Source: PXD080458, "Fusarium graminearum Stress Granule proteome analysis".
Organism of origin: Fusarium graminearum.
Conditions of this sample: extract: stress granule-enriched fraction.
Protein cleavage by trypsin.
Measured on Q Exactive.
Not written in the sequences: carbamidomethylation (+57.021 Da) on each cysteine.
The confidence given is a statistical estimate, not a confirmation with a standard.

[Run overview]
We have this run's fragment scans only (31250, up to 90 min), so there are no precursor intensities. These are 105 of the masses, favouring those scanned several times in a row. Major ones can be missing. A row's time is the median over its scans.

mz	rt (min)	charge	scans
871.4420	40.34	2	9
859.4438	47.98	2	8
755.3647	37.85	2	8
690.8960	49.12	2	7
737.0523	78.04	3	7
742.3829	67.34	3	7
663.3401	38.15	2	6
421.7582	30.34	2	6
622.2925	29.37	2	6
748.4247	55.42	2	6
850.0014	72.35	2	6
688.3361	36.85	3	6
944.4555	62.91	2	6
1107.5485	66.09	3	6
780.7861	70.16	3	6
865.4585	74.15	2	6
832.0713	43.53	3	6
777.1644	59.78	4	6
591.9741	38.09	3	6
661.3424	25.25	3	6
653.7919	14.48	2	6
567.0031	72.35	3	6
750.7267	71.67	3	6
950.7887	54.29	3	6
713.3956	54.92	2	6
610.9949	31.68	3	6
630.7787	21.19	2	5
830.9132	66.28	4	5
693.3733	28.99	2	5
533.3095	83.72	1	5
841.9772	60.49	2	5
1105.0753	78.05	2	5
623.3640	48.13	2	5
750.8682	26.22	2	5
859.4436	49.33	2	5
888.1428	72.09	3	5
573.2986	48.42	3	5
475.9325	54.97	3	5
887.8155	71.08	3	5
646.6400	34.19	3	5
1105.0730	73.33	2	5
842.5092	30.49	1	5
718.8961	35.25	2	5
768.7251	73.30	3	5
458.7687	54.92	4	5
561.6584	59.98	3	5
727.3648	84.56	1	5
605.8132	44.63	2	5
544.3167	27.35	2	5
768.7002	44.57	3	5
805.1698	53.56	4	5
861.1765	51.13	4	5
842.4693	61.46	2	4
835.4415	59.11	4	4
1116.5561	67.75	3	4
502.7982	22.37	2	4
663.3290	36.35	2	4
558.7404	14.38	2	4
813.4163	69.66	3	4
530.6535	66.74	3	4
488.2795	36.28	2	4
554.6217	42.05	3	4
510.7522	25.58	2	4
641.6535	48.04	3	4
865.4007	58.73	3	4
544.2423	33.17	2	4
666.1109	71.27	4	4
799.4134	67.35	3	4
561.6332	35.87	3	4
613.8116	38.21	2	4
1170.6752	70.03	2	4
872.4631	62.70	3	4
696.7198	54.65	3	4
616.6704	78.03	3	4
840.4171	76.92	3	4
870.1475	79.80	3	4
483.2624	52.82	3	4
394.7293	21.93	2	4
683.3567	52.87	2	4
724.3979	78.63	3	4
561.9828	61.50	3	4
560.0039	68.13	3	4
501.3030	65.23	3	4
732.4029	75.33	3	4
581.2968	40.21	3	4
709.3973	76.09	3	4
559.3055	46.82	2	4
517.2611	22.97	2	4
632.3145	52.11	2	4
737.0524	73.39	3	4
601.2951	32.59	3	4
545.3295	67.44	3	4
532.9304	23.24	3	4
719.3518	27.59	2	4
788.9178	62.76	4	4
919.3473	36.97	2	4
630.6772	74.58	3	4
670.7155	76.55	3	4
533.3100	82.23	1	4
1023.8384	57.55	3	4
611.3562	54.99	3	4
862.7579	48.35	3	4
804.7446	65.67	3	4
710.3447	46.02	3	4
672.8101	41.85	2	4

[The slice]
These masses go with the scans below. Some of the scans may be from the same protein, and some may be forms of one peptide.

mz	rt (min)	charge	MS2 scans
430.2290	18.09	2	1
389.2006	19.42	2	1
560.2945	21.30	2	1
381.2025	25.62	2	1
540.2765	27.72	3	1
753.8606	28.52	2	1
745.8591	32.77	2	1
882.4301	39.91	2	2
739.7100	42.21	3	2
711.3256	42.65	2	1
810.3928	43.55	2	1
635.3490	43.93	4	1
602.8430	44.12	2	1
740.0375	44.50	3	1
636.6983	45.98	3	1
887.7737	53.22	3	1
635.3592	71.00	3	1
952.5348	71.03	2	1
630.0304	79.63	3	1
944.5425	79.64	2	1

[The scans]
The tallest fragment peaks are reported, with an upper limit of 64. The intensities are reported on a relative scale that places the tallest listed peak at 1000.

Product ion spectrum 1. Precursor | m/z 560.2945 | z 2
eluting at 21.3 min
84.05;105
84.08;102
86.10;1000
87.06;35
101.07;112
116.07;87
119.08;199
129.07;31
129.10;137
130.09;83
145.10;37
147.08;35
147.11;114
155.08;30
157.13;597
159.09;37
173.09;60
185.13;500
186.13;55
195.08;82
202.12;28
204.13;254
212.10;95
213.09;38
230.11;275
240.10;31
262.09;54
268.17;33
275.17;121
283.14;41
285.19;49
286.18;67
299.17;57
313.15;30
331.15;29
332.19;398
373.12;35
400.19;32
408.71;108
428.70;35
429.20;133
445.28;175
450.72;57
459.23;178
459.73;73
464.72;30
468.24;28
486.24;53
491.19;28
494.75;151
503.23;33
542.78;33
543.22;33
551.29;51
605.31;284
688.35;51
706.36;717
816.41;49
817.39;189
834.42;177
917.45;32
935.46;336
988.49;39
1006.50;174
Peptide: LATQTCLGAGK
Estimated confidence: near certain, 99%
Assigned peaks:
84.05;105 <Imm-Q-NH3>
84.08;102 <Imm-K-NH3>
86.10;1000 <Imm-L/I>
87.06;35 <n/a>
101.07;112 <Imm-Q>
116.07;87 <n/a>
119.08;199 <n/a>
129.07;31 <internal GA>
129.10;137 <y1-H2O>
130.09;83 <y1-NH3>
145.10;37 <internal AT-CO>
147.08;35 <n/a>
147.11;114 <y1>
155.08;30 <internal AT-H2O>
157.13;597 <a2>
159.09;37 <n/a>
173.09;60 <internal AT>
185.13;500 <b2>
186.13;55 <y2-H2O>
195.08;82 <n/a>
202.12;28 <internal TQ-CO>
204.13;254 <y2>
212.10;95 <internal TQ-H2O>
213.09;38 <n/a>
230.11;275 <internal TQ>
240.10;31 <n/a>
262.09;54 <internal TC>
268.17;33 <b3-H2O>
275.17;121 <y3>
283.14;41 <n/a>
285.19;49 <n/a>
286.18;67 <b3>
299.17;57 <internal LGAG>
313.15;30 <n/a>
331.15;29 <internal CLG>
332.19;398 <y4>
373.12;35 <n/a>
400.19;32 <n/a>
408.71;108 <y8-H2O++>
428.70;35 <n/a>
429.20;133 <n/a>
445.28;175 <y5>
450.72;57 <n/a>
459.23;178 <y9-H2O++>
459.73;73 <n/a>
464.72;30 <n/a>
468.24;28 <y9++>
486.24;53 <n/a>
491.19;28 <internal TQTC>
494.75;151 <y10-H2O++>
503.23;33 <internal QTCL>
542.78;33 <n/a>
543.22;33 <n/a>
551.29;51 <p-H2O++>
605.31;284 <y6>
688.35;51 <y7-H2O>
706.36;717 <y7>
816.41;49 <y8-H2O>
817.39;189 <y8-NH3>
834.42;177 <y8>
917.45;32 <y9-H2O>
935.46;336 <y9>
988.49;39 <y10-H2O>
1006.50;174 <y10>

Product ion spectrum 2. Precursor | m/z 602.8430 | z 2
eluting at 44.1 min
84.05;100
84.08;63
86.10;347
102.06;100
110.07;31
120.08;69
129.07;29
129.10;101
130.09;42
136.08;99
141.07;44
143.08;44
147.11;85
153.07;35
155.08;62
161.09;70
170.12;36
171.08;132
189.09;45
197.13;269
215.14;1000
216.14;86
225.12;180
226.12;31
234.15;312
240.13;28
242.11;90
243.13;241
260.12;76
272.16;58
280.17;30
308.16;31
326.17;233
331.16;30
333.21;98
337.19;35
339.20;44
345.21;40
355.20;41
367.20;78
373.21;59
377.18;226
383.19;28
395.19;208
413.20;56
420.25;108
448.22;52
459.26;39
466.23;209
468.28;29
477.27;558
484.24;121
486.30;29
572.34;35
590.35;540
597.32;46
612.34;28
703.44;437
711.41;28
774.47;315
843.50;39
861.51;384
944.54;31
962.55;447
Peptide: ELTSALLGSVSK
Estimated confidence: near certain, 99%
Assigned peaks:
84.05;100 <Imm-E-H2O>
84.08;63 <Imm-K-NH3>
86.10;347 <Imm-L/I>
102.06;100 <a1>
110.07;31 <n/a>
120.08;69 <n/a>
129.07;29 <n/a>
129.10;101 <y1-H2O>
130.09;42 <y1-NH3>
136.08;99 <n/a>
141.07;44 <n/a>
143.08;44 <n/a>
147.11;85 <y1>
153.07;35 <n/a>
155.08;62 <n/a>
161.09;70 <internal TS-CO>
170.12;36 <n/a>
171.08;132 <internal TS-H2O>
189.09;45 <internal TS>
197.13;269 <n/a>
215.14;1000 <a2>
216.14;86 <n/a>
225.12;180 <b2-H2O>
226.12;31 <n/a>
234.15;312 <y2>
240.13;28 <n/a>
242.11;90 <internal TSA-H2O>
243.13;241 <b2>
260.12;76 <internal TSA>
272.16;58 <internal SAL>
280.17;30 <n/a>
308.16;31 <n/a>
326.17;233 <b3-H2O>
331.16;30 <internal GSVS>
333.21;98 <y3>
337.19;35 <n/a>
339.20;44 <n/a>
345.21;40 <n/a>
355.20;41 <n/a>
367.20;78 <n/a>
373.21;59 <internal LTSA>
377.18;226 <n/a>
383.19;28 <n/a>
395.19;208 <n/a>
413.20;56 <b4-H2O>
420.25;108 <y4>
448.22;52 <n/a>
459.26;39 <y5-H2O>
466.23;209 <n/a>
468.28;29 <n/a>
477.27;558 <y5>
484.24;121 <b5-H2O>
486.30;29 <n/a>
572.34;35 <y6-H2O>
590.35;540 <y6>
597.32;46 <b6-H2O>
612.34;28 <n/a>
703.44;437 <y7>
711.41;28 <n/a>
774.47;315 <y8>
843.50;39 <y9-H2O>
861.51;384 <y9>
944.54;31 <y10-H2O>
962.55;447 <y10>

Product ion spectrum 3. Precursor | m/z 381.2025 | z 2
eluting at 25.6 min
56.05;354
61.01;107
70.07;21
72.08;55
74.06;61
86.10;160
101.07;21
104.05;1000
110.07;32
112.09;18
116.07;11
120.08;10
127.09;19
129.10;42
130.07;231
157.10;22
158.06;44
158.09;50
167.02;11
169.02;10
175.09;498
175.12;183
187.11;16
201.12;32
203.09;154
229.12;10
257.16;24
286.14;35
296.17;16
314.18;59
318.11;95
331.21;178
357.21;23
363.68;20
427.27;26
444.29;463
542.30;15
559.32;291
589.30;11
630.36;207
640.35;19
Peptide: MADLGVR
Estimated confidence: near certain, 99%
Assigned peaks:
56.05;354 <n/a>
61.01;107 <n/a>
70.07;21 <n/a>
72.08;55 <Imm-V>
74.06;61 <n/a>
86.10;160 <Imm-L/I>
101.07;21 <n/a>
104.05;1000 <Imm-M>
110.07;32 <n/a>
112.09;18 <Imm-R-NH3>
116.07;11 <n/a>
120.08;10 <n/a>
127.09;19 <n/a>
129.10;42 <internal GV-CO>
130.07;231 <n/a>
157.10;22 <internal GV>
158.06;44 <n/a>
158.09;50 <y1-NH3>
167.02;11 <n/a>
169.02;10 <n/a>
175.09;498 <a2>
175.12;183 <y1>
187.11;16 <n/a>
201.12;32 <internal DL-CO>
203.09;154 <b2>
229.12;10 <internal DL>
257.16;24 <y2-NH3>
286.14;35 <internal DLG>
296.17;16 <n/a>
314.18;59 <y3-NH3>
318.11;95 <b3>
331.21;178 <y3>
357.21;23 <n/a>
363.68;20 <n/a>
427.27;26 <y4-NH3>
444.29;463 <y4>
542.30;15 <n/a>
559.32;291 <y5>
589.30;11 <n/a>
630.36;207 <y6>
640.35;19 <n/a>

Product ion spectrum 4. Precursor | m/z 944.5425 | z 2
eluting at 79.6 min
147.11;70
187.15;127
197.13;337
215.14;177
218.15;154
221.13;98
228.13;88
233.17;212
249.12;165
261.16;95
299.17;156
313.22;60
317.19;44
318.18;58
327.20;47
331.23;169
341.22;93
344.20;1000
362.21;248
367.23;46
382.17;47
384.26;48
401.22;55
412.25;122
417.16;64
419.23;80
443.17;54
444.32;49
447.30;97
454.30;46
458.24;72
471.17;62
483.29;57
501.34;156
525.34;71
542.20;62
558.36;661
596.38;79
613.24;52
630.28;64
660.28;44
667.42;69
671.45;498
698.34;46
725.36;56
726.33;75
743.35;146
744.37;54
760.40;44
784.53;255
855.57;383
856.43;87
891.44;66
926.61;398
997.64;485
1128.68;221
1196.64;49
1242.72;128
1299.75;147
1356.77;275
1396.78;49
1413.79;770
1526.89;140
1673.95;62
Peptide: ITFLGGGNMAAAIIGGLLAK
Estimated confidence: near certain, 99%
Assigned peaks:
147.11;70 <y1>
187.15;127 <a2>
197.13;337 <b2-H2O>
215.14;177 <b2>
218.15;154 <y2>
221.13;98 <internal TF-CO>
228.13;88 <internal LGG>
233.17;212 <internal FL-CO>
249.12;165 <internal TF>
261.16;95 <internal FL>
299.17;156 <n/a>
313.22;60 <y3-H2O>
317.19;44 <n/a>
318.18;58 <internal FLG>
327.20;47 <internal AAAI>
331.23;169 <y3>
341.22;93 <internal IIGG>
344.20;1000 <b3-H2O>
362.21;248 <b3>
367.23;46 <n/a>
382.17;47 <n/a>
384.26;48 <n/a>
401.22;55 <n/a>
412.25;122 <n/a>
417.16;64 <n/a>
419.23;80 <internal TFLG>
443.17;54 <n/a>
444.32;49 <y4>
447.30;97 <n/a>
454.30;46 <n/a>
458.24;72 <n/a>
471.17;62 <n/a>
483.29;57 <n/a>
501.34;156 <y5>
525.34;71 <n/a>
542.20;62 <n/a>
558.36;661 <y6>
596.38;79 <n/a>
613.24;52 <n/a>
630.28;64 <n/a>
660.28;44 <n/a>
667.42;69 <n/a>
671.45;498 <y7>
698.34;46 <n/a>
725.36;56 <n/a>
726.33;75 <n/a>
743.35;146 <n/a>
744.37;54 <n/a>
760.40;44 <b8>
784.53;255 <y8>
855.57;383 <y9>
856.43;87 <n/a>
891.44;66 <b9>
926.61;398 <y10>
997.64;485 <y11>
1128.68;221 <y12>
1196.64;49 <n/a>
1242.72;128 <y13>
1299.75;147 <y14>
1356.77;275 <y15>
1396.78;49 <n/a>
1413.79;770 <y16>
1526.89;140 <n/a>
1673.95;62 <y18>

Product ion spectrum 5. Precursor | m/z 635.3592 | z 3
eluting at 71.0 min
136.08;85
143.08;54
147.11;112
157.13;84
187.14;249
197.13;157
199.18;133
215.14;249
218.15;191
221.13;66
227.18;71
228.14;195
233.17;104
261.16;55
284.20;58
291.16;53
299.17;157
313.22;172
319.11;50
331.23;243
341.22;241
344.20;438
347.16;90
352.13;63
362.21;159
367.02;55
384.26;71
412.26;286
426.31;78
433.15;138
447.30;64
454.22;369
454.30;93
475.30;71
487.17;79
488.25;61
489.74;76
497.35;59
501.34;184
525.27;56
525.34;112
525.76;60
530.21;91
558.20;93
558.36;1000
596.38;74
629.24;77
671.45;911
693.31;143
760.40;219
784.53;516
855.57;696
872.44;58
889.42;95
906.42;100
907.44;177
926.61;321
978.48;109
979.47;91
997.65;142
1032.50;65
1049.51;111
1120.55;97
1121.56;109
Relative to scan 4, this peptide measures about 15.99 Da heavier. The peaks in common include that scan's y3, y5, y6, y7, y8, y9, y10 and y11. Shifted by that mass: scan 4's b9 to 907.44.
Peptide: ITFLGGGNM[Oxidation]AAAIIGGLLAK
Estimated confidence: near certain, 99%
Assigned peaks:
136.08;85 <n/a>
143.08;54 <internal AA>
147.11;112 <y1>
157.13;84 <n/a>
187.14;249 <a2>
197.13;157 <b2-H2O>
199.18;133 <internal II-CO>
215.14;249 <b2>
218.15;191 <y2>
221.13;66 <n/a>
227.18;71 <internal II>
228.14;195 <internal LGG>
233.17;104 <internal FL-CO>
261.16;55 <internal FL>
284.20;58 <internal IIG>
291.16;53 <n/a>
299.17;157 <n/a>
313.22;172 <y3-H2O>
319.11;50 <internal GNM[Oxidation]>
331.23;243 <y3>
341.22;241 <internal IIGG>
344.20;438 <b3-H2O>
347.16;90 <n/a>
352.13;63 <n/a>
362.21;159 <b3>
367.02;55 <n/a>
384.26;71 <n/a>
412.26;286 <n/a>
426.31;78 <y4-H2O>
433.15;138 <n/a>
447.30;64 <a4>
454.22;369 <n/a>
454.30;93 <n/a>
475.30;71 <b4>
487.17;79 <n/a>
488.25;61 <n/a>
489.74;76 <n/a>
497.35;59 <n/a>
501.34;184 <y5>
525.27;56 <n/a>
525.34;112 <n/a>
525.76;60 <n/a>
530.21;91 <n/a>
558.20;93 <n/a>
558.36;1000 <y6>
596.38;74 <n/a>
629.24;77 <n/a>
671.45;911 <y7>
693.31;143 <n/a>
760.40;219 <b8>
784.53;516 <y8>
855.57;696 <y9>
872.44;58 <n/a>
889.42;95 <n/a>
906.42;100 <n/a>
907.44;177 <b9>
926.61;321 <y10>
978.48;109 <b10>
979.47;91 <n/a>
997.65;142 <y11>
1032.50;65 <n/a>
1049.51;111 <b11>
1120.55;97 <b12>
1121.56;109 <n/a>

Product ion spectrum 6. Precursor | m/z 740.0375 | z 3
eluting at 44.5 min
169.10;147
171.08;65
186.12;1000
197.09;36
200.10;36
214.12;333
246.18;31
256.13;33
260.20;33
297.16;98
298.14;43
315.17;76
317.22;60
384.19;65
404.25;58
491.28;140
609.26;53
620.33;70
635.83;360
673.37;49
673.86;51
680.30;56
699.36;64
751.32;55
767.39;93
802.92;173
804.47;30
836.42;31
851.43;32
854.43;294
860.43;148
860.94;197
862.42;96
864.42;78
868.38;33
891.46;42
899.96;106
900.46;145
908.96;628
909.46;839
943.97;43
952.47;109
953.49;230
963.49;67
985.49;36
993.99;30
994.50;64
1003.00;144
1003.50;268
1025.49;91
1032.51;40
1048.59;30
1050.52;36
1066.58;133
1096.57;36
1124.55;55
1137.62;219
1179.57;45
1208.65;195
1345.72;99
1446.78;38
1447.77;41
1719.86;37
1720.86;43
Peptide: NVTSPN[Deamidated]GTTHAALVSFESSGLK
Estimated confidence: near certain, 99%
Assigned peaks:
169.10;147 <n/a>
171.08;65 <n/a>
186.12;1000 <a2>
197.09;36 <b2-NH3>
200.10;36 <n/a>
214.12;333 <b2>
246.18;31 <n/a>
256.13;33 <n/a>
260.20;33 <y2>
297.16;98 <b3-H2O>
298.14;43 <b3-NH3>
315.17;76 <b3>
317.22;60 <y3>
384.19;65 <b4-H2O>
404.25;58 <y4>
491.28;140 <y5>
609.26;53 <internal PN[Deamidated]GTTH>
620.33;70 <y6>
635.83;360 <n/a>
673.37;49 <y13++>
673.86;51 <y13++ iso1>
680.30;56 <n/a>
699.36;64 <n/a>
751.32;55 <n/a>
767.39;93 <y7>
802.92;173 <y16++>
804.47;30 <n/a>
836.42;31 <y8-H2O>
851.43;32 <y17-H2O++>
854.43;294 <y8>
860.43;148 <y17++>
860.94;197 <y17++ iso1>
862.42;96 <n/a>
864.42;78 <b17++>
868.38;33 <n/a>
891.46;42 <n/a>
899.96;106 <y18-H2O++>
900.46;145 <y18-H2O++ iso1>
908.96;628 <y18++>
909.46;839 <y18++ iso1>
943.97;43 <n/a>
952.47;109 <y19++>
953.49;230 <y9>
963.49;67 <n/a>
985.49;36 <n/a>
993.99;30 <y20-H2O++>
994.50;64 <y20-NH3++>
1003.00;144 <y20++>
1003.50;268 <y20++ iso1>
1025.49;91 <n/a>
1032.51;40 <n/a>
1048.59;30 <n/a>
1050.52;36 <n/a>
1066.58;133 <y10>
1096.57;36 <n/a>
1124.55;55 <n/a>
1137.62;219 <y11>
1179.57;45 <n/a>
1208.65;195 <y12>
1345.72;99 <y13>
1446.78;38 <y14>
1447.77;41 <y14 iso1>
1719.86;37 <y17>
1720.86;43 <y17 iso1>

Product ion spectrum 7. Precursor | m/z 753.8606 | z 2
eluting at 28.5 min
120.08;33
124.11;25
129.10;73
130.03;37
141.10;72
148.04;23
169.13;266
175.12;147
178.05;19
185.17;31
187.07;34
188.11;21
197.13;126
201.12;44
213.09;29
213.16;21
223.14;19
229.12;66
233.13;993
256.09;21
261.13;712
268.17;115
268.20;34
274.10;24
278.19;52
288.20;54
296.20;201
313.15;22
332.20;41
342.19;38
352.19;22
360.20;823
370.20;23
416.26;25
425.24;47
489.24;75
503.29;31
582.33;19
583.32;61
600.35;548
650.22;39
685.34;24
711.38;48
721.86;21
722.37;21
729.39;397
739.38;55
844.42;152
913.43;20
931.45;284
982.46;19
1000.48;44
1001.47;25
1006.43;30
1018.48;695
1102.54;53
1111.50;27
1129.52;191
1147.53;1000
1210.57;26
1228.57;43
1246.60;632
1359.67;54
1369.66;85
Peptide: M[Oxidation]LVESSDEPSQLR
Estimated confidence: near certain, 99%
Assigned peaks:
120.08;33 <n/a>
124.11;25 <n/a>
129.10;73 <n/a>
130.03;37 <n/a>
141.10;72 <n/a>
148.04;23 <n/a>
169.13;266 <n/a>
175.12;147 <y1>
178.05;19 <n/a>
185.17;31 <internal LV-CO>
187.07;34 <n/a>
188.11;21 <n/a>
197.13;126 <b2-CH4SO>
201.12;44 <internal VE-CO>
213.09;29 <n/a>
213.16;21 <internal LV>
223.14;19 <n/a>
229.12;66 <internal VE>
233.13;993 <a2>
256.09;21 <n/a>
261.13;712 <b2>
268.17;115 <n/a>
268.20;34 <n/a>
274.10;24 <n/a>
278.19;52 <n/a>
288.20;54 <y2>
296.20;201 <b3-CH4SO>
313.15;22 <internal PSQ>
332.20;41 <a3>
342.19;38 <b3-H2O>
352.19;22 <n/a>
360.20;823 <b3>
370.20;23 <n/a>
416.26;25 <y3>
425.24;47 <b4-CH4SO>
489.24;75 <b4>
503.29;31 <y4>
582.33;19 <n/a>
583.32;61 <y5-NH3>
600.35;548 <y5>
650.22;39 <n/a>
685.34;24 <n/a>
711.38;48 <y6-H2O>
721.86;21 <p-CH4SO++>
722.37;21 <p-CH4SO++ iso1>
729.39;397 <y6>
739.38;55 <n/a>
844.42;152 <y7>
913.43;20 <y8-H2O>
931.45;284 <y8>
982.46;19 <n/a>
1000.48;44 <n/a>
1001.47;25 <n/a>
1006.43;30 <n/a>
1018.48;695 <y9>
1102.54;53 <n/a>
1111.50;27 <n/a>
1129.52;191 <y10-H2O>
1147.53;1000 <y10>
1210.57;26 <n/a>
1228.57;43 <n/a>
1246.60;632 <y11>
1359.67;54 <y12>
1369.66;85 <n/a>

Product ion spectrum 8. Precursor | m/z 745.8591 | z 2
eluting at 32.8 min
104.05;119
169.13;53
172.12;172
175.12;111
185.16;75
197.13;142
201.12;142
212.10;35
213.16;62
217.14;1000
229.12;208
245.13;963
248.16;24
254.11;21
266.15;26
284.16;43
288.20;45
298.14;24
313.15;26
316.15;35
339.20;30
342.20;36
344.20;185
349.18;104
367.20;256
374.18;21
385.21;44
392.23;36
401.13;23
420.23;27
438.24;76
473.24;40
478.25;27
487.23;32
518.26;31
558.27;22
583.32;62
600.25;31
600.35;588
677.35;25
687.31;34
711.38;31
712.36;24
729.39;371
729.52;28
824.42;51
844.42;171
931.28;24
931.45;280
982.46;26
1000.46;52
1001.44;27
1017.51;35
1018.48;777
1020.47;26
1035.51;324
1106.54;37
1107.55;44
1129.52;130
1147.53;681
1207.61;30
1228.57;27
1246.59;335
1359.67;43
Compared with scan 7, this peptide measures about 16.00 Da lighter. Shared peaks include that scan's y5, y6, y7, y8, y9, y10, y11 and y12. Moved by the same mass: that scan's b3 to 344.20, b4 to 473.24.
Peptide: MLVESSDEPSQLR
Estimated confidence: near certain, 99%
Assigned peaks:
104.05;119 <Imm-M>
169.13;53 <n/a>
172.12;172 <n/a>
175.12;111 <y1>
185.16;75 <internal LV-CO>
197.13;142 <n/a>
201.12;142 <internal VE-CO>
212.10;35 <n/a>
213.16;62 <internal LV>
217.14;1000 <a2>
229.12;208 <internal VE>
245.13;963 <b2>
248.16;24 <n/a>
254.11;21 <n/a>
266.15;26 <n/a>
284.16;43 <n/a>
288.20;45 <y2>
298.14;24 <internal VES-H2O>
313.15;26 <internal PSQ>
316.15;35 <internal VES>
339.20;30 <n/a>
342.20;36 <internal LVE>
344.20;185 <b3>
349.18;104 <n/a>
367.20;256 <n/a>
374.18;21 <n/a>
385.21;44 <n/a>
392.23;36 <n/a>
401.13;23 <n/a>
420.23;27 <n/a>
438.24;76 <n/a>
473.24;40 <b4>
478.25;27 <n/a>
487.23;32 <n/a>
518.26;31 <n/a>
558.27;22 <n/a>
583.32;62 <y5-NH3>
600.25;31 <n/a>
600.35;588 <y5>
677.35;25 <n/a>
687.31;34 <n/a>
711.38;31 <y6-H2O>
712.36;24 <y6-NH3>
729.39;371 <y6>
729.52;28 <n/a>
824.42;51 <n/a>
844.42;171 <y7>
931.28;24 <n/a>
931.45;280 <y8>
982.46;26 <n/a>
1000.46;52 <y9-H2O>
1001.44;27 <n/a>
1017.51;35 <n/a>
1018.48;777 <y9>
1020.47;26 <n/a>
1035.51;324 <n/a>
1106.54;37 <n/a>
1107.55;44 <n/a>
1129.52;130 <y10-H2O>
1147.53;681 <y10>
1207.61;30 <n/a>
1228.57;27 <n/a>
1246.59;335 <y11>
1359.67;43 <y12>

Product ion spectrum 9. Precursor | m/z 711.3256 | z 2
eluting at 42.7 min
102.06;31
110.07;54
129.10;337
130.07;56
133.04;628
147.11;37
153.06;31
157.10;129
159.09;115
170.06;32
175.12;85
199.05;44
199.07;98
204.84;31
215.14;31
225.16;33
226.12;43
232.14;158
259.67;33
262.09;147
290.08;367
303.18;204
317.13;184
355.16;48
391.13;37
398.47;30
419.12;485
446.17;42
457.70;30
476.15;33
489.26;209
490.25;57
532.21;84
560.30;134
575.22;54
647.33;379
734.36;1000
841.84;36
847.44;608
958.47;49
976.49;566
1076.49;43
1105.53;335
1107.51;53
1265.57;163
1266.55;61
Peptide: GVCEELSSAWAGR
Estimated confidence: near certain, 99%
Assigned peaks:
102.06;31 <Imm-E>
110.07;54 <n/a>
129.10;337 <a2>
130.07;56 <n/a>
133.04;628 <Imm-C(cam)>
147.11;37 <n/a>
153.06;31 <n/a>
157.10;129 <b2>
159.09;115 <Imm-W>
170.06;32 <n/a>
175.12;85 <y1>
199.05;44 <n/a>
199.07;98 <n/a>
204.84;31 <n/a>
215.14;31 <n/a>
225.16;33 <n/a>
226.12;43 <n/a>
232.14;158 <y2>
259.67;33 <n/a>
262.09;147 <internal CE-CO>
290.08;367 <internal CE>
303.18;204 <y3>
317.13;184 <b3>
355.16;48 <n/a>
391.13;37 <n/a>
398.47;30 <n/a>
419.12;485 <internal CEE>
446.17;42 <b4>
457.70;30 <n/a>
476.15;33 <n/a>
489.26;209 <y4>
490.25;57 <n/a>
532.21;84 <internal CEEL>
560.30;134 <y5>
575.22;54 <b5>
647.33;379 <y6>
734.36;1000 <y7>
841.84;36 <n/a>
847.44;608 <y8>
958.47;49 <y9-H2O>
976.49;566 <y9>
1076.49;43 <n/a>
1105.53;335 <y10>
1107.51;53 <n/a>
1265.57;163 <y11>
1266.55;61 <n/a>

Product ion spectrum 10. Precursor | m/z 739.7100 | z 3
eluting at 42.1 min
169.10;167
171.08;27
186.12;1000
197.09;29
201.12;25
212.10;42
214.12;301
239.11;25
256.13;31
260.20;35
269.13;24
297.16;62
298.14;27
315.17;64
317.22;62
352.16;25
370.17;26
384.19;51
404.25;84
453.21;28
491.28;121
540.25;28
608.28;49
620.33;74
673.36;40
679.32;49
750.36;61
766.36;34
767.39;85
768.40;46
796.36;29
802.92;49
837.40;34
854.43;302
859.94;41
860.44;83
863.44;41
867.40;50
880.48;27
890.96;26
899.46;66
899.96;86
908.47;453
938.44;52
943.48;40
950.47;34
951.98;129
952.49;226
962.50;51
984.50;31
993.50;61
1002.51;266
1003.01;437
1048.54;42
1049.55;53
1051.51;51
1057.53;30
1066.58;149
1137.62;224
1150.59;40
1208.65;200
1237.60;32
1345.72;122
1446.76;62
Compared with scan 6, the neutral mass is about 0.98 Da lighter. Shared peaks include scan 6's y8, y10, y11, y12, y13, y13++, y14 and y16++. Shifted by that mass, divided by the ion's charge: that scan's y17++ to 859.94, y18++ to 908.47, y19++ to 951.98, y20++ to 1002.51.
Peptide: NVTSPNGTTHAALVSFESSGLK
Estimated confidence: near certain, 99%
Assigned peaks:
169.10;167 <n/a>
171.08;27 <n/a>
186.12;1000 <a2>
197.09;29 <b2-NH3>
201.12;25 <internal VT>
212.10;42 <internal PN>
214.12;301 <b2>
239.11;25 <internal TH>
256.13;31 <n/a>
260.20;35 <y2>
269.13;24 <internal PNG>
297.16;62 <b3-H2O>
298.14;27 <b3-NH3>
315.17;64 <b3>
317.22;62 <y3>
352.16;25 <n/a>
370.17;26 <internal PNGT>
384.19;51 <b4-H2O>
404.25;84 <y4>
453.21;28 <n/a>
491.28;121 <y5>
540.25;28 <n/a>
608.28;49 <internal PNGTTH>
620.33;74 <y6>
673.36;40 <y13++>
679.32;49 <n/a>
750.36;61 <n/a>
766.36;34 <n/a>
767.39;85 <y7>
768.40;46 <n/a>
796.36;29 <n/a>
802.92;49 <y16++>
837.40;34 <y8-NH3>
854.43;302 <y8>
859.94;41 <y17++>
860.44;83 <y17++ iso1>
863.44;41 <n/a>
867.40;50 <n/a>
880.48;27 <n/a>
890.96;26 <n/a>
899.46;66 <y18-H2O++>
899.96;86 <y18-NH3++>
908.47;453 <y18++>
938.44;52 <n/a>
943.48;40 <y19-NH3++>
950.47;34 <n/a>
951.98;129 <y19++>
952.49;226 <y19++ iso1>
962.50;51 <n/a>
984.50;31 <n/a>
993.50;61 <y20-H2O++>
1002.51;266 <y20++>
1003.01;437 <y20++ iso1>
1048.54;42 <n/a>
1049.55;53 <y10-NH3>
1051.51;51 <n/a>
1057.53;30 <n/a>
1066.58;149 <y10>
1137.62;224 <y11>
1150.59;40 <n/a>
1208.65;200 <y12>
1237.60;32 <n/a>
1345.72;122 <y13>
1446.76;62 <y14>

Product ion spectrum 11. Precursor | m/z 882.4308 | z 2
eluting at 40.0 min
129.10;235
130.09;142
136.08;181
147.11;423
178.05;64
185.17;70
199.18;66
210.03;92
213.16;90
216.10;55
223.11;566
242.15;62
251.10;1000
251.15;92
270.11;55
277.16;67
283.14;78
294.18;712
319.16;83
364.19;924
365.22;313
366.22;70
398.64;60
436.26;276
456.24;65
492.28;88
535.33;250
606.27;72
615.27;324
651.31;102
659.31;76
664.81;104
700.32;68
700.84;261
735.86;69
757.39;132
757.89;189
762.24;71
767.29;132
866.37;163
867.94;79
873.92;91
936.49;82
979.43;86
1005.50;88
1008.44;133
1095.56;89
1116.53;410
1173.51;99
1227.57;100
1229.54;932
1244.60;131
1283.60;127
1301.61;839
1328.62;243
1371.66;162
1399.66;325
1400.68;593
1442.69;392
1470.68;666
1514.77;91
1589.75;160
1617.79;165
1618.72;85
Peptide: SYFTRAWVSWDAFK
Estimated confidence: very likely, 90%
Assigned peaks:
129.10;235 <y1-H2O>
130.09;142 <y1-NH3>
136.08;181 <Imm-Y>
147.11;423 <y1>
178.05;64 <n/a>
185.17;70 <n/a>
199.18;66 <n/a>
210.03;92 <n/a>
213.16;90 <n/a>
216.10;55 <n/a>
223.11;566 <a2>
242.15;62 <n/a>
251.10;1000 <b2>
251.15;92 <n/a>
270.11;55 <n/a>
277.16;67 <y2-NH3>
283.14;78 <n/a>
294.18;712 <y2>
319.16;83 <n/a>
364.19;924 <n/a>
365.22;313 <y3>
366.22;70 <n/a>
398.64;60 <n/a>
436.26;276 <n/a>
456.24;65 <n/a>
492.28;88 <n/a>
535.33;250 <n/a>
606.27;72 <n/a>
615.27;324 <n/a>
651.31;102 <n/a>
659.31;76 <n/a>
664.81;104 <n/a>
700.32;68 <b11++>
700.84;261 <n/a>
735.86;69 <n/a>
757.39;132 <y12++>
757.89;189 <y12++ iso1>
762.24;71 <n/a>
767.29;132 <n/a>
866.37;163 <n/a>
867.94;79 <n/a>
873.92;91 <p-NH3++>
936.49;82 <n/a>
979.43;86 <n/a>
1005.50;88 <n/a>
1008.44;133 <n/a>
1095.56;89 <n/a>
1116.53;410 <n/a>
1173.51;99 <n/a>
1227.57;100 <n/a>
1229.54;932 <n/a>
1244.60;131 <n/a>
1283.60;127 <n/a>
1301.61;839 <n/a>
1328.62;243 <n/a>
1371.66;162 <a11>
1399.66;325 <b11>
1400.68;593 <n/a>
1442.69;392 <a12>
1470.68;666 <b12>
1514.77;91 <n/a>
1589.75;160 <n/a>
1617.79;165 <n/a>
1618.72;85 <n/a>

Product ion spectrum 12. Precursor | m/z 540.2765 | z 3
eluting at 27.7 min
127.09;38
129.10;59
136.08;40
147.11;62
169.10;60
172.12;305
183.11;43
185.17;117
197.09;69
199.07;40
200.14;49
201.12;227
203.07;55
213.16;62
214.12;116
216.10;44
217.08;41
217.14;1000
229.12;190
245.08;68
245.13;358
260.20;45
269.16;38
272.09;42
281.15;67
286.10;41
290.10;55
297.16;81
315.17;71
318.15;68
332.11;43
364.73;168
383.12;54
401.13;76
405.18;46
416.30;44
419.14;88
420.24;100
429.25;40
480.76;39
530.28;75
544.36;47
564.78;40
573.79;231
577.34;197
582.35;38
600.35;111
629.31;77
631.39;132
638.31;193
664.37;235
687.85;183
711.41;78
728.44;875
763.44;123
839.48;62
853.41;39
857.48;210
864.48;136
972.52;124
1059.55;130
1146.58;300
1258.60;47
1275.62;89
Against scan 8, this peptide measures about 128.10 Da heavier. Shared peaks include scan 8's b2. Moved by the same mass: that scan's y2 to 416.30 (y3 here), y5 to 728.44 (y6 here), y6 to 857.48 (y7 here), y7 to 972.52 (y8 here), y8 to 1059.55 (y9 here).
Peptide: MLVESSDEPSQLRK
Estimated confidence: near certain, 99%
Assigned peaks:
127.09;38 <n/a>
129.10;59 <y1-H2O>
136.08;40 <n/a>
147.11;62 <y1>
169.10;60 <n/a>
172.12;305 <n/a>
183.11;43 <n/a>
185.17;117 <internal LV-CO>
197.09;69 <n/a>
199.07;40 <internal ES-H2O>
200.14;49 <y3-NH3++>
201.12;227 <internal VE-CO>
203.07;55 <internal SD>
213.16;62 <internal LV>
214.12;116 <n/a>
216.10;44 <internal SQ>
217.08;41 <internal ES>
217.14;1000 <a2>
229.12;190 <internal VE>
245.08;68 <internal DE>
245.13;358 <b2>
260.20;45 <n/a>
269.16;38 <n/a>
272.09;42 <internal SSD-H2O>
281.15;67 <n/a>
286.10;41 <n/a>
290.10;55 <internal SSD>
297.16;81 <n/a>
315.17;71 <n/a>
318.15;68 <n/a>
332.11;43 <internal SDE>
364.73;168 <y6++>
383.12;54 <n/a>
401.13;76 <n/a>
405.18;46 <n/a>
416.30;44 <y3>
419.14;88 <internal ESSD>
420.24;100 <y7-H2O++>
429.25;40 <y7++>
480.76;39 <n/a>
530.28;75 <y9++>
544.36;47 <y4>
564.78;40 <y10-H2O++>
573.79;231 <y10++>
577.34;197 <n/a>
582.35;38 <n/a>
600.35;111 <n/a>
629.31;77 <y11-H2O++>
631.39;132 <y5>
638.31;193 <y11++>
664.37;235 <n/a>
687.85;183 <y12++>
711.41;78 <y6-NH3>
728.44;875 <y6>
763.44;123 <n/a>
839.48;62 <y7-H2O>
853.41;39 <n/a>
857.48;210 <y7>
864.48;136 <n/a>
972.52;124 <y8>
1059.55;130 <y9>
1146.58;300 <y10>
1258.60;47 <y11-NH3>
1275.62;89 <y11>
Likely interfering peptide: VNTVSPGYIK/2 at m/z 539.30, with b2 at 214.12; y2 at 260.20; b3 at 315.17; y5 at 577.34; y6 at 664.37; y7 at 763.44; y8 at 864.48

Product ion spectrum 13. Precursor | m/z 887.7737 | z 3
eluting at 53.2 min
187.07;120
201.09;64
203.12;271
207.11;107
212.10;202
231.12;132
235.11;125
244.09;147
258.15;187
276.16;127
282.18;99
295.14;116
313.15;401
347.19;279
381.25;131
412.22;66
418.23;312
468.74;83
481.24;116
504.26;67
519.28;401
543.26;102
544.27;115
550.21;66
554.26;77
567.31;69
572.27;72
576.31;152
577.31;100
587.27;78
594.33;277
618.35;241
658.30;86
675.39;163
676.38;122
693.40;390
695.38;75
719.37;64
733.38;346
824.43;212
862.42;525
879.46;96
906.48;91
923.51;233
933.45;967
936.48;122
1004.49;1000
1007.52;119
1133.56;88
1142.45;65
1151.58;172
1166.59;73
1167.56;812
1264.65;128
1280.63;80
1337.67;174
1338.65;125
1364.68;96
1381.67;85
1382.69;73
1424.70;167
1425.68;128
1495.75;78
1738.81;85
Peptide: VMPNTPALVGEGASGLYAAEDVTAAEK
Estimated confidence: near certain, 99%
Assigned peaks:
187.07;120 <internal GE>
201.09;64 <internal AE>
203.12;271 <a2>
207.11;107 <internal YA-CO>
212.10;202 <internal PN>
231.12;132 <b2>
235.11;125 <internal YA>
244.09;147 <internal GEG>
258.15;187 <y2-H2O>
276.16;127 <y2>
282.18;99 <internal PAL>
295.14;116 <internal PNT-H2O>
313.15;401 <internal PNT>
347.19;279 <y3>
381.25;131 <internal PALV>
412.22;66 <n/a>
418.23;312 <y4>
468.74;83 <n/a>
481.24;116 <internal PNTPA>
504.26;67 <n/a>
519.28;401 <y5>
543.26;102 <b5>
544.27;115 <n/a>
550.21;66 <n/a>
554.26;77 <n/a>
567.31;69 <internal PALVGE>
572.27;72 <n/a>
576.31;152 <n/a>
577.31;100 <n/a>
587.27;78 <n/a>
594.33;277 <internal PNTPAL>
618.35;241 <y6>
658.30;86 <n/a>
675.39;163 <n/a>
676.38;122 <n/a>
693.40;390 <n/a>
695.38;75 <n/a>
719.37;64 <n/a>
733.38;346 <y7>
824.43;212 <b8>
862.42;525 <y8>
879.46;96 <n/a>
906.48;91 <b9-NH3>
923.51;233 <b9>
933.45;967 <y9>
936.48;122 <n/a>
1004.49;1000 <y10>
1007.52;119 <n/a>
1133.56;88 <n/a>
1142.45;65 <n/a>
1151.58;172 <n/a>
1166.59;73 <b12>
1167.56;812 <y11>
1264.65;128 <n/a>
1280.63;80 <y12>
1337.67;174 <y13>
1338.65;125 <n/a>
1364.68;96 <n/a>
1381.67;85 <b15>
1382.69;73 <n/a>
1424.70;167 <y14>
1425.68;128 <n/a>
1495.75;78 <n/a>
1738.81;85 <y18>

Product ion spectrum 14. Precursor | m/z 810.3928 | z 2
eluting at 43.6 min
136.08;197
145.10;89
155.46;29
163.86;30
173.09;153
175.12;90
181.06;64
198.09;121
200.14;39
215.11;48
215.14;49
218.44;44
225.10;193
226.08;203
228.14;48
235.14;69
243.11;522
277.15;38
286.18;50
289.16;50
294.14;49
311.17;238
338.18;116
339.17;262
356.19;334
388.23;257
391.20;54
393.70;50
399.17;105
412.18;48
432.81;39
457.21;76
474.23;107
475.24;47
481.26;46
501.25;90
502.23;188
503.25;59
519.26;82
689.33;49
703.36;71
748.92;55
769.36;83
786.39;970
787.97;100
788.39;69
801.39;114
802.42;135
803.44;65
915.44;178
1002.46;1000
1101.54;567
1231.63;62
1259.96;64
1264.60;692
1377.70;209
Peptide: QNIYVSEPWDVNR
Estimated confidence: near certain, 99%
Assigned peaks:
136.08;197 <Imm-Y>
145.10;89 <n/a>
155.46;29 <n/a>
163.86;30 <n/a>
173.09;153 <n/a>
175.12;90 <y1>
181.06;64 <n/a>
198.09;121 <n/a>
200.14;39 <internal NI-CO>
215.11;48 <a2>
215.14;49 <n/a>
218.44;44 <n/a>
225.10;193 <b2-H2O>
226.08;203 <b2-NH3>
228.14;48 <internal NI>
235.14;69 <n/a>
243.11;522 <b2>
277.15;38 <internal IY>
286.18;50 <n/a>
289.16;50 <y2>
294.14;49 <n/a>
311.17;238 <n/a>
338.18;116 <b3-H2O>
339.17;262 <b3-NH3>
356.19;334 <b3>
388.23;257 <y3>
391.20;54 <internal NIY>
393.70;50 <y6++>
399.17;105 <internal PWD>
412.18;48 <n/a>
432.81;39 <n/a>
457.21;76 <n/a>
474.23;107 <n/a>
475.24;47 <n/a>
481.26;46 <n/a>
501.25;90 <b4-H2O>
502.23;188 <b4-NH3>
503.25;59 <n/a>
519.26;82 <b4>
689.33;49 <y5>
703.36;71 <n/a>
748.92;55 <n/a>
769.36;83 <y6-NH3>
786.39;970 <y6>
787.97;100 <n/a>
788.39;69 <n/a>
801.39;114 <p-H2O++>
802.42;135 <n/a>
803.44;65 <n/a>
915.44;178 <y7>
1002.46;1000 <y8>
1101.54;567 <y9>
1231.63;62 <n/a>
1259.96;64 <n/a>
1264.60;692 <y10>
1377.70;209 <y11>

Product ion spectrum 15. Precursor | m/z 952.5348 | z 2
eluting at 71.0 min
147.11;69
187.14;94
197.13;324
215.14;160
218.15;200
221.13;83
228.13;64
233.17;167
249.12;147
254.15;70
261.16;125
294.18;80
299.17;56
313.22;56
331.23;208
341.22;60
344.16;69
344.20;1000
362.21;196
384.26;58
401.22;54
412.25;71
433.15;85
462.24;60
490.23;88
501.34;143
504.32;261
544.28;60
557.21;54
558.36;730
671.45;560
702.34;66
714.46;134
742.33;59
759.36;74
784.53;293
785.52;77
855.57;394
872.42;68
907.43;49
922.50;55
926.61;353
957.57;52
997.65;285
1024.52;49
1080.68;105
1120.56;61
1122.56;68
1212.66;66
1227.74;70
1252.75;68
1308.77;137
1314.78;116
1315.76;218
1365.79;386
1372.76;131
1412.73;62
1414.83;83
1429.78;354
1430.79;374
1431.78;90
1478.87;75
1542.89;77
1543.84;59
Same neutral mass as scan 5, in a different charge state and at about the same time. Recurring here: scan 5's y3, y5, y6, y7, y8, y9, y10 and y11.
Peptide: ITFLGGGNM[Oxidation]AAAIIGGLLAK
Estimated confidence: near certain, 99%
Assigned peaks:
147.11;69 <y1>
187.14;94 <a2>
197.13;324 <b2-H2O>
215.14;160 <b2>
218.15;200 <y2>
221.13;83 <internal TF-CO>
228.13;64 <internal LGG>
233.17;167 <internal FL-CO>
249.12;147 <internal TF>
254.15;70 <n/a>
261.16;125 <internal FL>
294.18;80 <n/a>
299.17;56 <n/a>
313.22;56 <y3-H2O>
331.23;208 <y3>
341.22;60 <internal IIGG>
344.16;69 <n/a>
344.20;1000 <b3-H2O>
362.21;196 <b3>
384.26;58 <n/a>
401.22;54 <n/a>
412.25;71 <n/a>
433.15;85 <n/a>
462.24;60 <n/a>
490.23;88 <n/a>
501.34;143 <y5>
504.32;261 <n/a>
544.28;60 <n/a>
557.21;54 <n/a>
558.36;730 <y6>
671.45;560 <y7>
702.34;66 <n/a>
714.46;134 <n/a>
742.33;59 <n/a>
759.36;74 <n/a>
784.53;293 <y8>
785.52;77 <n/a>
855.57;394 <y9>
872.42;68 <n/a>
907.43;49 <b9>
922.50;55 <n/a>
926.61;353 <y10>
957.57;52 <n/a>
997.65;285 <y11>
1024.52;49 <n/a>
1080.68;105 <y12-CH4SO>
1120.56;61 <b12>
1122.56;68 <n/a>
1212.66;66 <n/a>
1227.74;70 <n/a>
1252.75;68 <n/a>
1308.77;137 <y15-CH4SO>
1314.78;116 <n/a>
1315.76;218 <n/a>
1365.79;386 <y16-CH4SO>
1372.76;131 <y15>
1412.73;62 <n/a>
1414.83;83 <n/a>
1429.78;354 <y16>
1430.79;374 <y16 iso1>
1431.78;90 <n/a>
1478.87;75 <y17-CH4SO>
1542.89;77 <n/a>
1543.84;59 <n/a>

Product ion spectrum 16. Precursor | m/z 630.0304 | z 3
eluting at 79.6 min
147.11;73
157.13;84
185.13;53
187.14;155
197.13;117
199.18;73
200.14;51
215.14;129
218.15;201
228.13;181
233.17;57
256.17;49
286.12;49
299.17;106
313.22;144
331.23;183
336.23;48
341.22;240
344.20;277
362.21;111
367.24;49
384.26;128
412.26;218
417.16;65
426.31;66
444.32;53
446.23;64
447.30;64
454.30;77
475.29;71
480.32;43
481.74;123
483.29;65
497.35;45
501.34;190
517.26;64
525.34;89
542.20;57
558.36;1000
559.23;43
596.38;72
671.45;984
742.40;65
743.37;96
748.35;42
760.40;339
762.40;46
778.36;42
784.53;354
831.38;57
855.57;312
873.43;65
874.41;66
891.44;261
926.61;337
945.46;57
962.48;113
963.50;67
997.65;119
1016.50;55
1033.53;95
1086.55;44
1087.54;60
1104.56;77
The same neutral mass as scan 4, at another charge and at about the same time. Shared peaks include that scan's y4, y5, y6, y7, y8, y9, y10 and y11.
Peptide: ITFLGGGNMAAAIIGGLLAK
Estimated confidence: near certain, 99%
Assigned peaks:
147.11;73 <y1>
157.13;84 <internal AI-CO>
185.13;53 <internal AI>
187.14;155 <a2>
197.13;117 <b2-H2O>
199.18;73 <n/a>
200.14;51 <y2-H2O>
215.14;129 <b2>
218.15;201 <y2>
228.13;181 <internal LGG>
233.17;57 <n/a>
256.17;49 <internal AAI>
286.12;49 <internal GGGN>
299.17;106 <n/a>
313.22;144 <y3-H2O>
331.23;183 <y3>
336.23;48 <y7++>
341.22;240 <internal IIGG>
344.20;277 <b3-H2O>
362.21;111 <b3>
367.24;49 <n/a>
384.26;128 <n/a>
412.26;218 <n/a>
417.16;65 <n/a>
426.31;66 <y4-H2O>
444.32;53 <y4>
446.23;64 <n/a>
447.30;64 <a4>
454.30;77 <n/a>
475.29;71 <b4>
480.32;43 <n/a>
481.74;123 <n/a>
483.29;65 <n/a>
497.35;45 <n/a>
501.34;190 <y5>
517.26;64 <n/a>
525.34;89 <n/a>
542.20;57 <n/a>
558.36;1000 <y6>
559.23;43 <n/a>
596.38;72 <n/a>
671.45;984 <y7>
742.40;65 <b8-H2O>
743.37;96 <b8-NH3>
748.35;42 <n/a>
760.40;339 <b8>
762.40;46 <n/a>
778.36;42 <n/a>
784.53;354 <y8>
831.38;57 <n/a>
855.57;312 <y9>
873.43;65 <b9-H2O>
874.41;66 <b9-NH3>
891.44;261 <b9>
926.61;337 <y10>
945.46;57 <b10-NH3>
962.48;113 <b10>
963.50;67 <n/a>
997.65;119 <y11>
1016.50;55 <b11-NH3>
1033.53;95 <b11>
1086.55;44 <b12-H2O>
1087.54;60 <n/a>
1104.56;77 <b12>

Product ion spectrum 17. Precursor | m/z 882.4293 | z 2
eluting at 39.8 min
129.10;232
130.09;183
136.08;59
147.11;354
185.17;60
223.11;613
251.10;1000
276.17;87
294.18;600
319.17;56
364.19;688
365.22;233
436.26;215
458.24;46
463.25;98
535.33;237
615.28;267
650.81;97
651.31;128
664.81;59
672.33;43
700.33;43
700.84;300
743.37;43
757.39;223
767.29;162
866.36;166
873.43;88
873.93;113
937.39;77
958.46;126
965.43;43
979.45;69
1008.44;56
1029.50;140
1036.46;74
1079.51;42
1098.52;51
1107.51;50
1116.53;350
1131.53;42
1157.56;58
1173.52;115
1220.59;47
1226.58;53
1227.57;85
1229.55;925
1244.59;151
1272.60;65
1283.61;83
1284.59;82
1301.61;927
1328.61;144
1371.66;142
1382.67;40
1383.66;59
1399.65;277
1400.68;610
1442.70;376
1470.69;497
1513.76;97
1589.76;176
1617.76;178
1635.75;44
The same precursor as scan 11 and at about the same time. The peaks in common include that scan's b2, b11, b11++, b12, y1, y2, y3 and y12++.
Peptide: SYFTRAWVSWDAFK
Estimated confidence: very likely, 90%
Assigned peaks:
129.10;232 <y1-H2O>
130.09;183 <y1-NH3>
136.08;59 <Imm-Y>
147.11;354 <y1>
185.17;60 <n/a>
223.11;613 <a2>
251.10;1000 <b2>
276.17;87 <y2-H2O>
294.18;600 <y2>
319.17;56 <n/a>
364.19;688 <n/a>
365.22;233 <y3>
436.26;215 <n/a>
458.24;46 <n/a>
463.25;98 <n/a>
535.33;237 <n/a>
615.28;267 <n/a>
650.81;97 <n/a>
651.31;128 <n/a>
664.81;59 <n/a>
672.33;43 <n/a>
700.33;43 <b11++>
700.84;300 <n/a>
743.37;43 <n/a>
757.39;223 <y12++>
767.29;162 <n/a>
866.36;166 <n/a>
873.43;88 <p-H2O++>
873.93;113 <p-NH3++>
937.39;77 <n/a>
958.46;126 <n/a>
965.43;43 <n/a>
979.45;69 <n/a>
1008.44;56 <n/a>
1029.50;140 <n/a>
1036.46;74 <n/a>
1079.51;42 <n/a>
1098.52;51 <n/a>
1107.51;50 <n/a>
1116.53;350 <n/a>
1131.53;42 <n/a>
1157.56;58 <n/a>
1173.52;115 <n/a>
1220.59;47 <n/a>
1226.58;53 <n/a>
1227.57;85 <n/a>
1229.55;925 <n/a>
1244.59;151 <n/a>
1272.60;65 <n/a>
1283.61;83 <n/a>
1284.59;82 <n/a>
1301.61;927 <n/a>
1328.61;144 <n/a>
1371.66;142 <a11>
1382.67;40 <n/a>
1383.66;59 <n/a>
1399.65;277 <b11>
1400.68;610 <n/a>
1442.70;376 <a12>
1470.69;497 <b12>
1513.76;97 <y12>
1589.76;176 <a13>
1617.76;178 <b13>
1635.75;44 <n/a>

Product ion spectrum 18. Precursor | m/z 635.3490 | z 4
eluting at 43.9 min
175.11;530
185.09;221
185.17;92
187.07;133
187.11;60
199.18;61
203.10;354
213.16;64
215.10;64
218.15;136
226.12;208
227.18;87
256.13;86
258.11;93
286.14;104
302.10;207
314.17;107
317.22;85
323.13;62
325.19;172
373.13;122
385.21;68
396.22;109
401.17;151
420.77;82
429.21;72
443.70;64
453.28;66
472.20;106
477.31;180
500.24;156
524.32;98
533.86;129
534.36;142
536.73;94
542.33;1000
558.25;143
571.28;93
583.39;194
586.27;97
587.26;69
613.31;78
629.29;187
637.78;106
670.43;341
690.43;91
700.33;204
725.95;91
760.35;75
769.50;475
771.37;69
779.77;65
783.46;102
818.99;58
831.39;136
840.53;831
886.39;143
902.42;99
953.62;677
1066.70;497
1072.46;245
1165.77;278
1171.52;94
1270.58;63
Peptide: TTADNKEAAADADVVILAVKPQVAK
Estimated confidence: near certain, 99%
Assigned peaks:
175.11;530 <a2>
185.09;221 <b2-H2O>
185.17;92 <internal VI-CO>
187.07;133 <internal AD>
187.11;60 <internal DV-CO>
199.18;61 <internal IL-CO>
203.10;354 <b2>
213.16;64 <internal VI>
215.10;64 <internal DV>
218.15;136 <y2>
226.12;208 <internal PQ>
227.18;87 <internal IL>
256.13;86 <b3-H2O>
258.11;93 <internal AAD>
286.14;104 <internal ADV>
302.10;207 <internal DAD>
314.17;107 <internal DVV>
317.22;85 <y3>
323.13;62 <n/a>
325.19;172 <internal PQV>
373.13;122 <internal ADAD>
385.21;68 <internal ADVV>
396.22;109 <internal PQVA>
401.17;151 <internal DADV>
420.77;82 <y8++>
429.21;72 <internal ADNK>
443.70;64 <n/a>
453.28;66 <internal VKPQ>
472.20;106 <n/a>
477.31;180 <y9++>
500.24;156 <n/a>
524.32;98 <n/a>
533.86;129 <y10++>
534.36;142 <y10++ iso1>
536.73;94 <n/a>
542.33;1000 <y5>
558.25;143 <n/a>
571.28;93 <n/a>
583.39;194 <y11++>
586.27;97 <n/a>
587.26;69 <n/a>
613.31;78 <n/a>
629.29;187 <n/a>
637.78;106 <b13++>
670.43;341 <y6>
690.43;91 <y13++>
700.33;204 <n/a>
725.95;91 <y14++>
760.35;75 <b7>
769.50;475 <y7>
771.37;69 <n/a>
779.77;65 <n/a>
783.46;102 <y15++>
818.99;58 <y16++>
831.39;136 <b8>
840.53;831 <y8>
886.39;143 <n/a>
902.42;99 <b9>
953.62;677 <y9>
1066.70;497 <y10>
1072.46;245 <n/a>
1165.77;278 <y11>
1171.52;94 <n/a>
1270.58;63 <n/a>

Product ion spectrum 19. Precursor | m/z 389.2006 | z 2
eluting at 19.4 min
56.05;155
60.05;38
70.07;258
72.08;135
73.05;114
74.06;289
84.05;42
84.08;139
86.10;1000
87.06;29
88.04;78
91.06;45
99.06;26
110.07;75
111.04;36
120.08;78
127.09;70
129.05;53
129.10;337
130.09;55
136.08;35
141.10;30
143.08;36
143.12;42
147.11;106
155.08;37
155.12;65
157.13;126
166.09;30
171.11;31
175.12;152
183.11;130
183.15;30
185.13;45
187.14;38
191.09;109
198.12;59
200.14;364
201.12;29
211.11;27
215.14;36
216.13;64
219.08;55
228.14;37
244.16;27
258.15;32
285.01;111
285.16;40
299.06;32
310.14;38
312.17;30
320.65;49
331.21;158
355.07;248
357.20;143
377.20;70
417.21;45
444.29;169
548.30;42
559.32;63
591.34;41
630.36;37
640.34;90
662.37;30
Relative to scan 3, the neutral mass is about 16.00 Da heavier. Recurring here: that scan's y1, y3, y4, y5 and y6. Moved by the same mass: scan 3's b2 to 219.08.
Peptide: M[Oxidation]ADLGVR
Estimated confidence: near certain, 99%
Assigned peaks:
56.05;155 <n/a>
60.05;38 <n/a>
70.07;258 <n/a>
72.08;135 <Imm-V>
73.05;114 <n/a>
74.06;289 <n/a>
84.05;42 <n/a>
84.08;139 <n/a>
86.10;1000 <Imm-L/I>
87.06;29 <n/a>
88.04;78 <Imm-D>
91.06;45 <n/a>
99.06;26 <n/a>
110.07;75 <n/a>
111.04;36 <n/a>
120.08;78 <n/a>
127.09;70 <n/a>
129.05;53 <n/a>
129.10;337 <n/a>
130.09;55 <n/a>
136.08;35 <n/a>
141.10;30 <n/a>
143.08;36 <n/a>
143.12;42 <n/a>
147.11;106 <n/a>
155.08;37 <b2-CH4SO>
155.12;65 <n/a>
157.13;126 <n/a>
166.09;30 <n/a>
171.11;31 <n/a>
175.12;152 <y1>
183.11;130 <n/a>
183.15;30 <n/a>
185.13;45 <n/a>
187.14;38 <n/a>
191.09;109 <a2>
198.12;59 <n/a>
200.14;364 <n/a>
201.12;29 <n/a>
211.11;27 <n/a>
215.14;36 <n/a>
216.13;64 <n/a>
219.08;55 <b2>
228.14;37 <n/a>
244.16;27 <n/a>
258.15;32 <n/a>
285.01;111 <n/a>
285.16;40 <n/a>
299.06;32 <n/a>
310.14;38 <n/a>
312.17;30 <n/a>
320.65;49 <n/a>
331.21;158 <y3>
355.07;248 <n/a>
357.20;143 <p-CH4SO++>
377.20;70 <n/a>
417.21;45 <n/a>
444.29;169 <y4>
548.30;42 <n/a>
559.32;63 <y5>
591.34;41 <n/a>
630.36;37 <y6>
640.34;90 <n/a>
662.37;30 <n/a>

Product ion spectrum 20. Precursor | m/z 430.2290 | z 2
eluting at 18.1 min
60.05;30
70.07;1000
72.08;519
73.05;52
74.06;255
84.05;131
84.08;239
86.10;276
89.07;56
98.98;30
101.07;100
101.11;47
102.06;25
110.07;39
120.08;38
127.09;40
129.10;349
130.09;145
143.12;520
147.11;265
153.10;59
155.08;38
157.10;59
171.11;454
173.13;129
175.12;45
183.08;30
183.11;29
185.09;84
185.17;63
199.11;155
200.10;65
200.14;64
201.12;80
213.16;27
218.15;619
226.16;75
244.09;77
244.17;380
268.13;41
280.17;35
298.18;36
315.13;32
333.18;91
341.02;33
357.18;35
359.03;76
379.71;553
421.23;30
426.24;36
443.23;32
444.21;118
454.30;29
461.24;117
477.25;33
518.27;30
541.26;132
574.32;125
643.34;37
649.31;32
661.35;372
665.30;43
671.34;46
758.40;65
Peptide: TPSLQDAK
Estimated confidence: near certain, 99%
Assigned peaks:
60.05;30 <Imm-S>
70.07;1000 <Imm-P>
72.08;519 <n/a>
73.05;52 <n/a>
74.06;255 <a1>
84.05;131 <Imm-Q-NH3>
84.08;239 <Imm-K-NH3>
86.10;276 <Imm-L/I>
89.07;56 <n/a>
98.98;30 <n/a>
101.07;100 <Imm-Q>
101.11;47 <Imm-K>
102.06;25 <n/a>
110.07;39 <n/a>
120.08;38 <n/a>
127.09;40 <n/a>
129.10;349 <y1-H2O>
130.09;145 <y1-NH3>
143.12;520 <n/a>
147.11;265 <y1>
153.10;59 <n/a>
155.08;38 <n/a>
157.10;59 <internal PS-CO>
171.11;454 <a2>
173.13;129 <n/a>
175.12;45 <n/a>
183.08;30 <n/a>
183.11;29 <n/a>
185.09;84 <internal PS>
185.17;63 <n/a>
199.11;155 <b2>
200.10;65 <n/a>
200.14;64 <y2-H2O>
201.12;80 <y2-NH3>
213.16;27 <n/a>
218.15;619 <y2>
226.16;75 <n/a>
244.09;77 <internal QD>
244.17;380 <n/a>
268.13;41 <b3-H2O>
280.17;35 <internal PSL-H2O>
298.18;36 <internal PSL>
315.13;32 <internal QDA>
333.18;91 <y3>
341.02;33 <n/a>
357.18;35 <internal LQD>
359.03;76 <n/a>
379.71;553 <y7++>
421.23;30 <p-H2O++>
426.24;36 <n/a>
443.23;32 <y4-H2O>
444.21;118 <y4-NH3>
454.30;29 <n/a>
461.24;117 <y4>
477.25;33 <n/a>
518.27;30 <n/a>
541.26;132 <internal PSLQD>
574.32;125 <y5>
643.34;37 <y6-H2O>
649.31;32 <n/a>
661.35;372 <y6>
665.30;43 <n/a>
671.34;46 <n/a>
758.40;65 <y7>

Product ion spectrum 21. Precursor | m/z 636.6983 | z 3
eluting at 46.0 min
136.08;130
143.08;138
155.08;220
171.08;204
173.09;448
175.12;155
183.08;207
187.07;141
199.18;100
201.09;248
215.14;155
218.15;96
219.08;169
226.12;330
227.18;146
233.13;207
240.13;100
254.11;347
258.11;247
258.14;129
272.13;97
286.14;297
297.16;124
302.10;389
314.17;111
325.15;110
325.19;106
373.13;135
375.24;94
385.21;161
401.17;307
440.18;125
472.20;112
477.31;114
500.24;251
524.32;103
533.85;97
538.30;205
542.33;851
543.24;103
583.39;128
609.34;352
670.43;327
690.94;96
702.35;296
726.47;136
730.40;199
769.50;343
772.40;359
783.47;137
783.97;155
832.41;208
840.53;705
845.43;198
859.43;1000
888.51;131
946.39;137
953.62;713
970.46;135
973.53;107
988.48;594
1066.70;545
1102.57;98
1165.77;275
Against scan 18, the neutral mass is about 630.29 Da lighter. The peaks in common include scan 18's y8, y9, y9++, y10, y10++, y11, y11++ and y15++. Moved by the same mass: that scan's b8 to 201.09 (b2 here), b9 to 272.13 (b3 here).
Peptide: EAAADADVVILAVKPQVAK
Estimated confidence: near certain, 99%
Assigned peaks:
136.08;130 <n/a>
143.08;138 <n/a>
155.08;220 <n/a>
171.08;204 <n/a>
173.09;448 <a2>
175.12;155 <n/a>
183.08;207 <b2-H2O>
187.07;141 <n/a>
199.18;100 <n/a>
201.09;248 <b2>
215.14;155 <n/a>
218.15;96 <y2>
219.08;169 <n/a>
226.12;330 <n/a>
227.18;146 <n/a>
233.13;207 <n/a>
240.13;100 <n/a>
254.11;347 <b3-H2O>
258.11;247 <internal AAD>
258.14;129 <n/a>
272.13;97 <b3>
286.14;297 <internal ADV>
297.16;124 <n/a>
302.10;389 <internal DAD>
314.17;111 <internal DVV>
325.15;110 <b4-H2O>
325.19;106 <internal PQV>
373.13;135 <n/a>
375.24;94 <n/a>
385.21;161 <internal ADVV>
401.17;307 <internal DADV>
440.18;125 <b5-H2O>
472.20;112 <n/a>
477.31;114 <y9++>
500.24;251 <n/a>
524.32;103 <n/a>
533.85;97 <y10++>
538.30;205 <n/a>
542.33;851 <y5>
543.24;103 <n/a>
583.39;128 <y11++>
609.34;352 <n/a>
670.43;327 <y6>
690.94;96 <n/a>
702.35;296 <n/a>
726.47;136 <n/a>
730.40;199 <n/a>
769.50;343 <y7>
772.40;359 <n/a>
783.47;137 <y15++>
783.97;155 <y15++ iso1>
832.41;208 <n/a>
840.53;705 <y8>
845.43;198 <n/a>
859.43;1000 <n/a>
888.51;131 <n/a>
946.39;137 <n/a>
953.62;713 <y9>
970.46;135 <n/a>
973.53;107 <n/a>
988.48;594 <n/a>
1066.70;545 <y10>
1102.57;98 <n/a>
1165.77;275 <y11>
Likely interfering peptide: DMPYTEAEKDWQQLR/3 at m/z 637.30, with y1 at 175.12; y5 at 730.40; y6 at 845.43; y7 at 973.53; y8 at 1102.57

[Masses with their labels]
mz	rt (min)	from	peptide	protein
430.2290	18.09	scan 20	TPSLQDAK	Pyrroline-5-carboxylate reductase (A0A2H3GAS8)
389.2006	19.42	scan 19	M[Oxidation]ADLGVR	Pyrroline-5-carboxylate reductase (A0A2H3GAS8)
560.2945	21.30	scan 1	LATQTCLGAGK	Pyrroline-5-carboxylate reductase (A0A2H3GAS8)
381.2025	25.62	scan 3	MADLGVR	Pyrroline-5-carboxylate reductase (A0A2H3GAS8)
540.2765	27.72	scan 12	MLVESSDEPSQLRK	Pyrroline-5-carboxylate reductase (A0A2H3GAS8)
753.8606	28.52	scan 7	M[Oxidation]LVESSDEPSQLR	Pyrroline-5-carboxylate reductase (A0A2H3GAS8)
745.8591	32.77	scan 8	MLVESSDEPSQLR	Pyrroline-5-carboxylate reductase (A0A2H3GAS8)
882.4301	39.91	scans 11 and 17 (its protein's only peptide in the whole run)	SYFTRAWVSWDAFK	Uncharacterized protein (A0A2H3GWF3) (rests on one peptide)
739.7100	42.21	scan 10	NVTSPNGTTHAALVSFESSGLK	Pyrroline-5-carboxylate reductase (A0A2H3GAS8)
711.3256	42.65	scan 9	GVCEELSSAWAGR	Pyrroline-5-carboxylate reductase (A0A2H3GAS8)
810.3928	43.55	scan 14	QNIYVSEPWDVNR	Pyrroline-5-carboxylate reductase (A0A2H3GAS8)
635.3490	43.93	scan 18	TTADNKEAAADADVVILAVKPQVAK	Pyrroline-5-carboxylate reductase (A0A2H3GAS8)
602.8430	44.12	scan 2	ELTSALLGSVSK	Pyrroline-5-carboxylate reductase (A0A2H3GAS8)
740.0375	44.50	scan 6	NVTSPN[Deamidated]GTTHAALVSFESSGLK	Pyrroline-5-carboxylate reductase (A0A2H3GAS8)
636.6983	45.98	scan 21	EAAADADVVILAVKPQVAK	Pyrroline-5-carboxylate reductase (A0A2H3GAS8)
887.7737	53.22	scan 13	VMPNTPALVGEGASGLYAAEDVTAAEK	Pyrroline-5-carboxylate reductase (A0A2H3GAS8)
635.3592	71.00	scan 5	ITFLGGGNM[Oxidation]AAAIIGGLLAK	Pyrroline-5-carboxylate reductase (A0A2H3GAS8)
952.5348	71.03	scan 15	ITFLGGGNM[Oxidation]AAAIIGGLLAK	Pyrroline-5-carboxylate reductase (A0A2H3GAS8)
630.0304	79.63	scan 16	ITFLGGGNMAAAIIGGLLAK	Pyrroline-5-carboxylate reductase (A0A2H3GAS8)
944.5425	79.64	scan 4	ITFLGGGNMAAAIIGGLLAK	Pyrroline-5-carboxylate reductase (A0A2H3GAS8)

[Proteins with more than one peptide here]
- Scans 1, 2, 3, 4, 5, 6, 7, 8, 9, 10, 12, 13, 14, 15, 16, 18, 19, 20 and 21: 13 peptides of Pyrroline-5-carboxylate reductase (FUG_LOCUS402546, A0A2H3GAS8, Gibberella zeae). These scans cover residues 2-29, 34-46, 49-93, 128-166 and 215-261 of its 281 residues.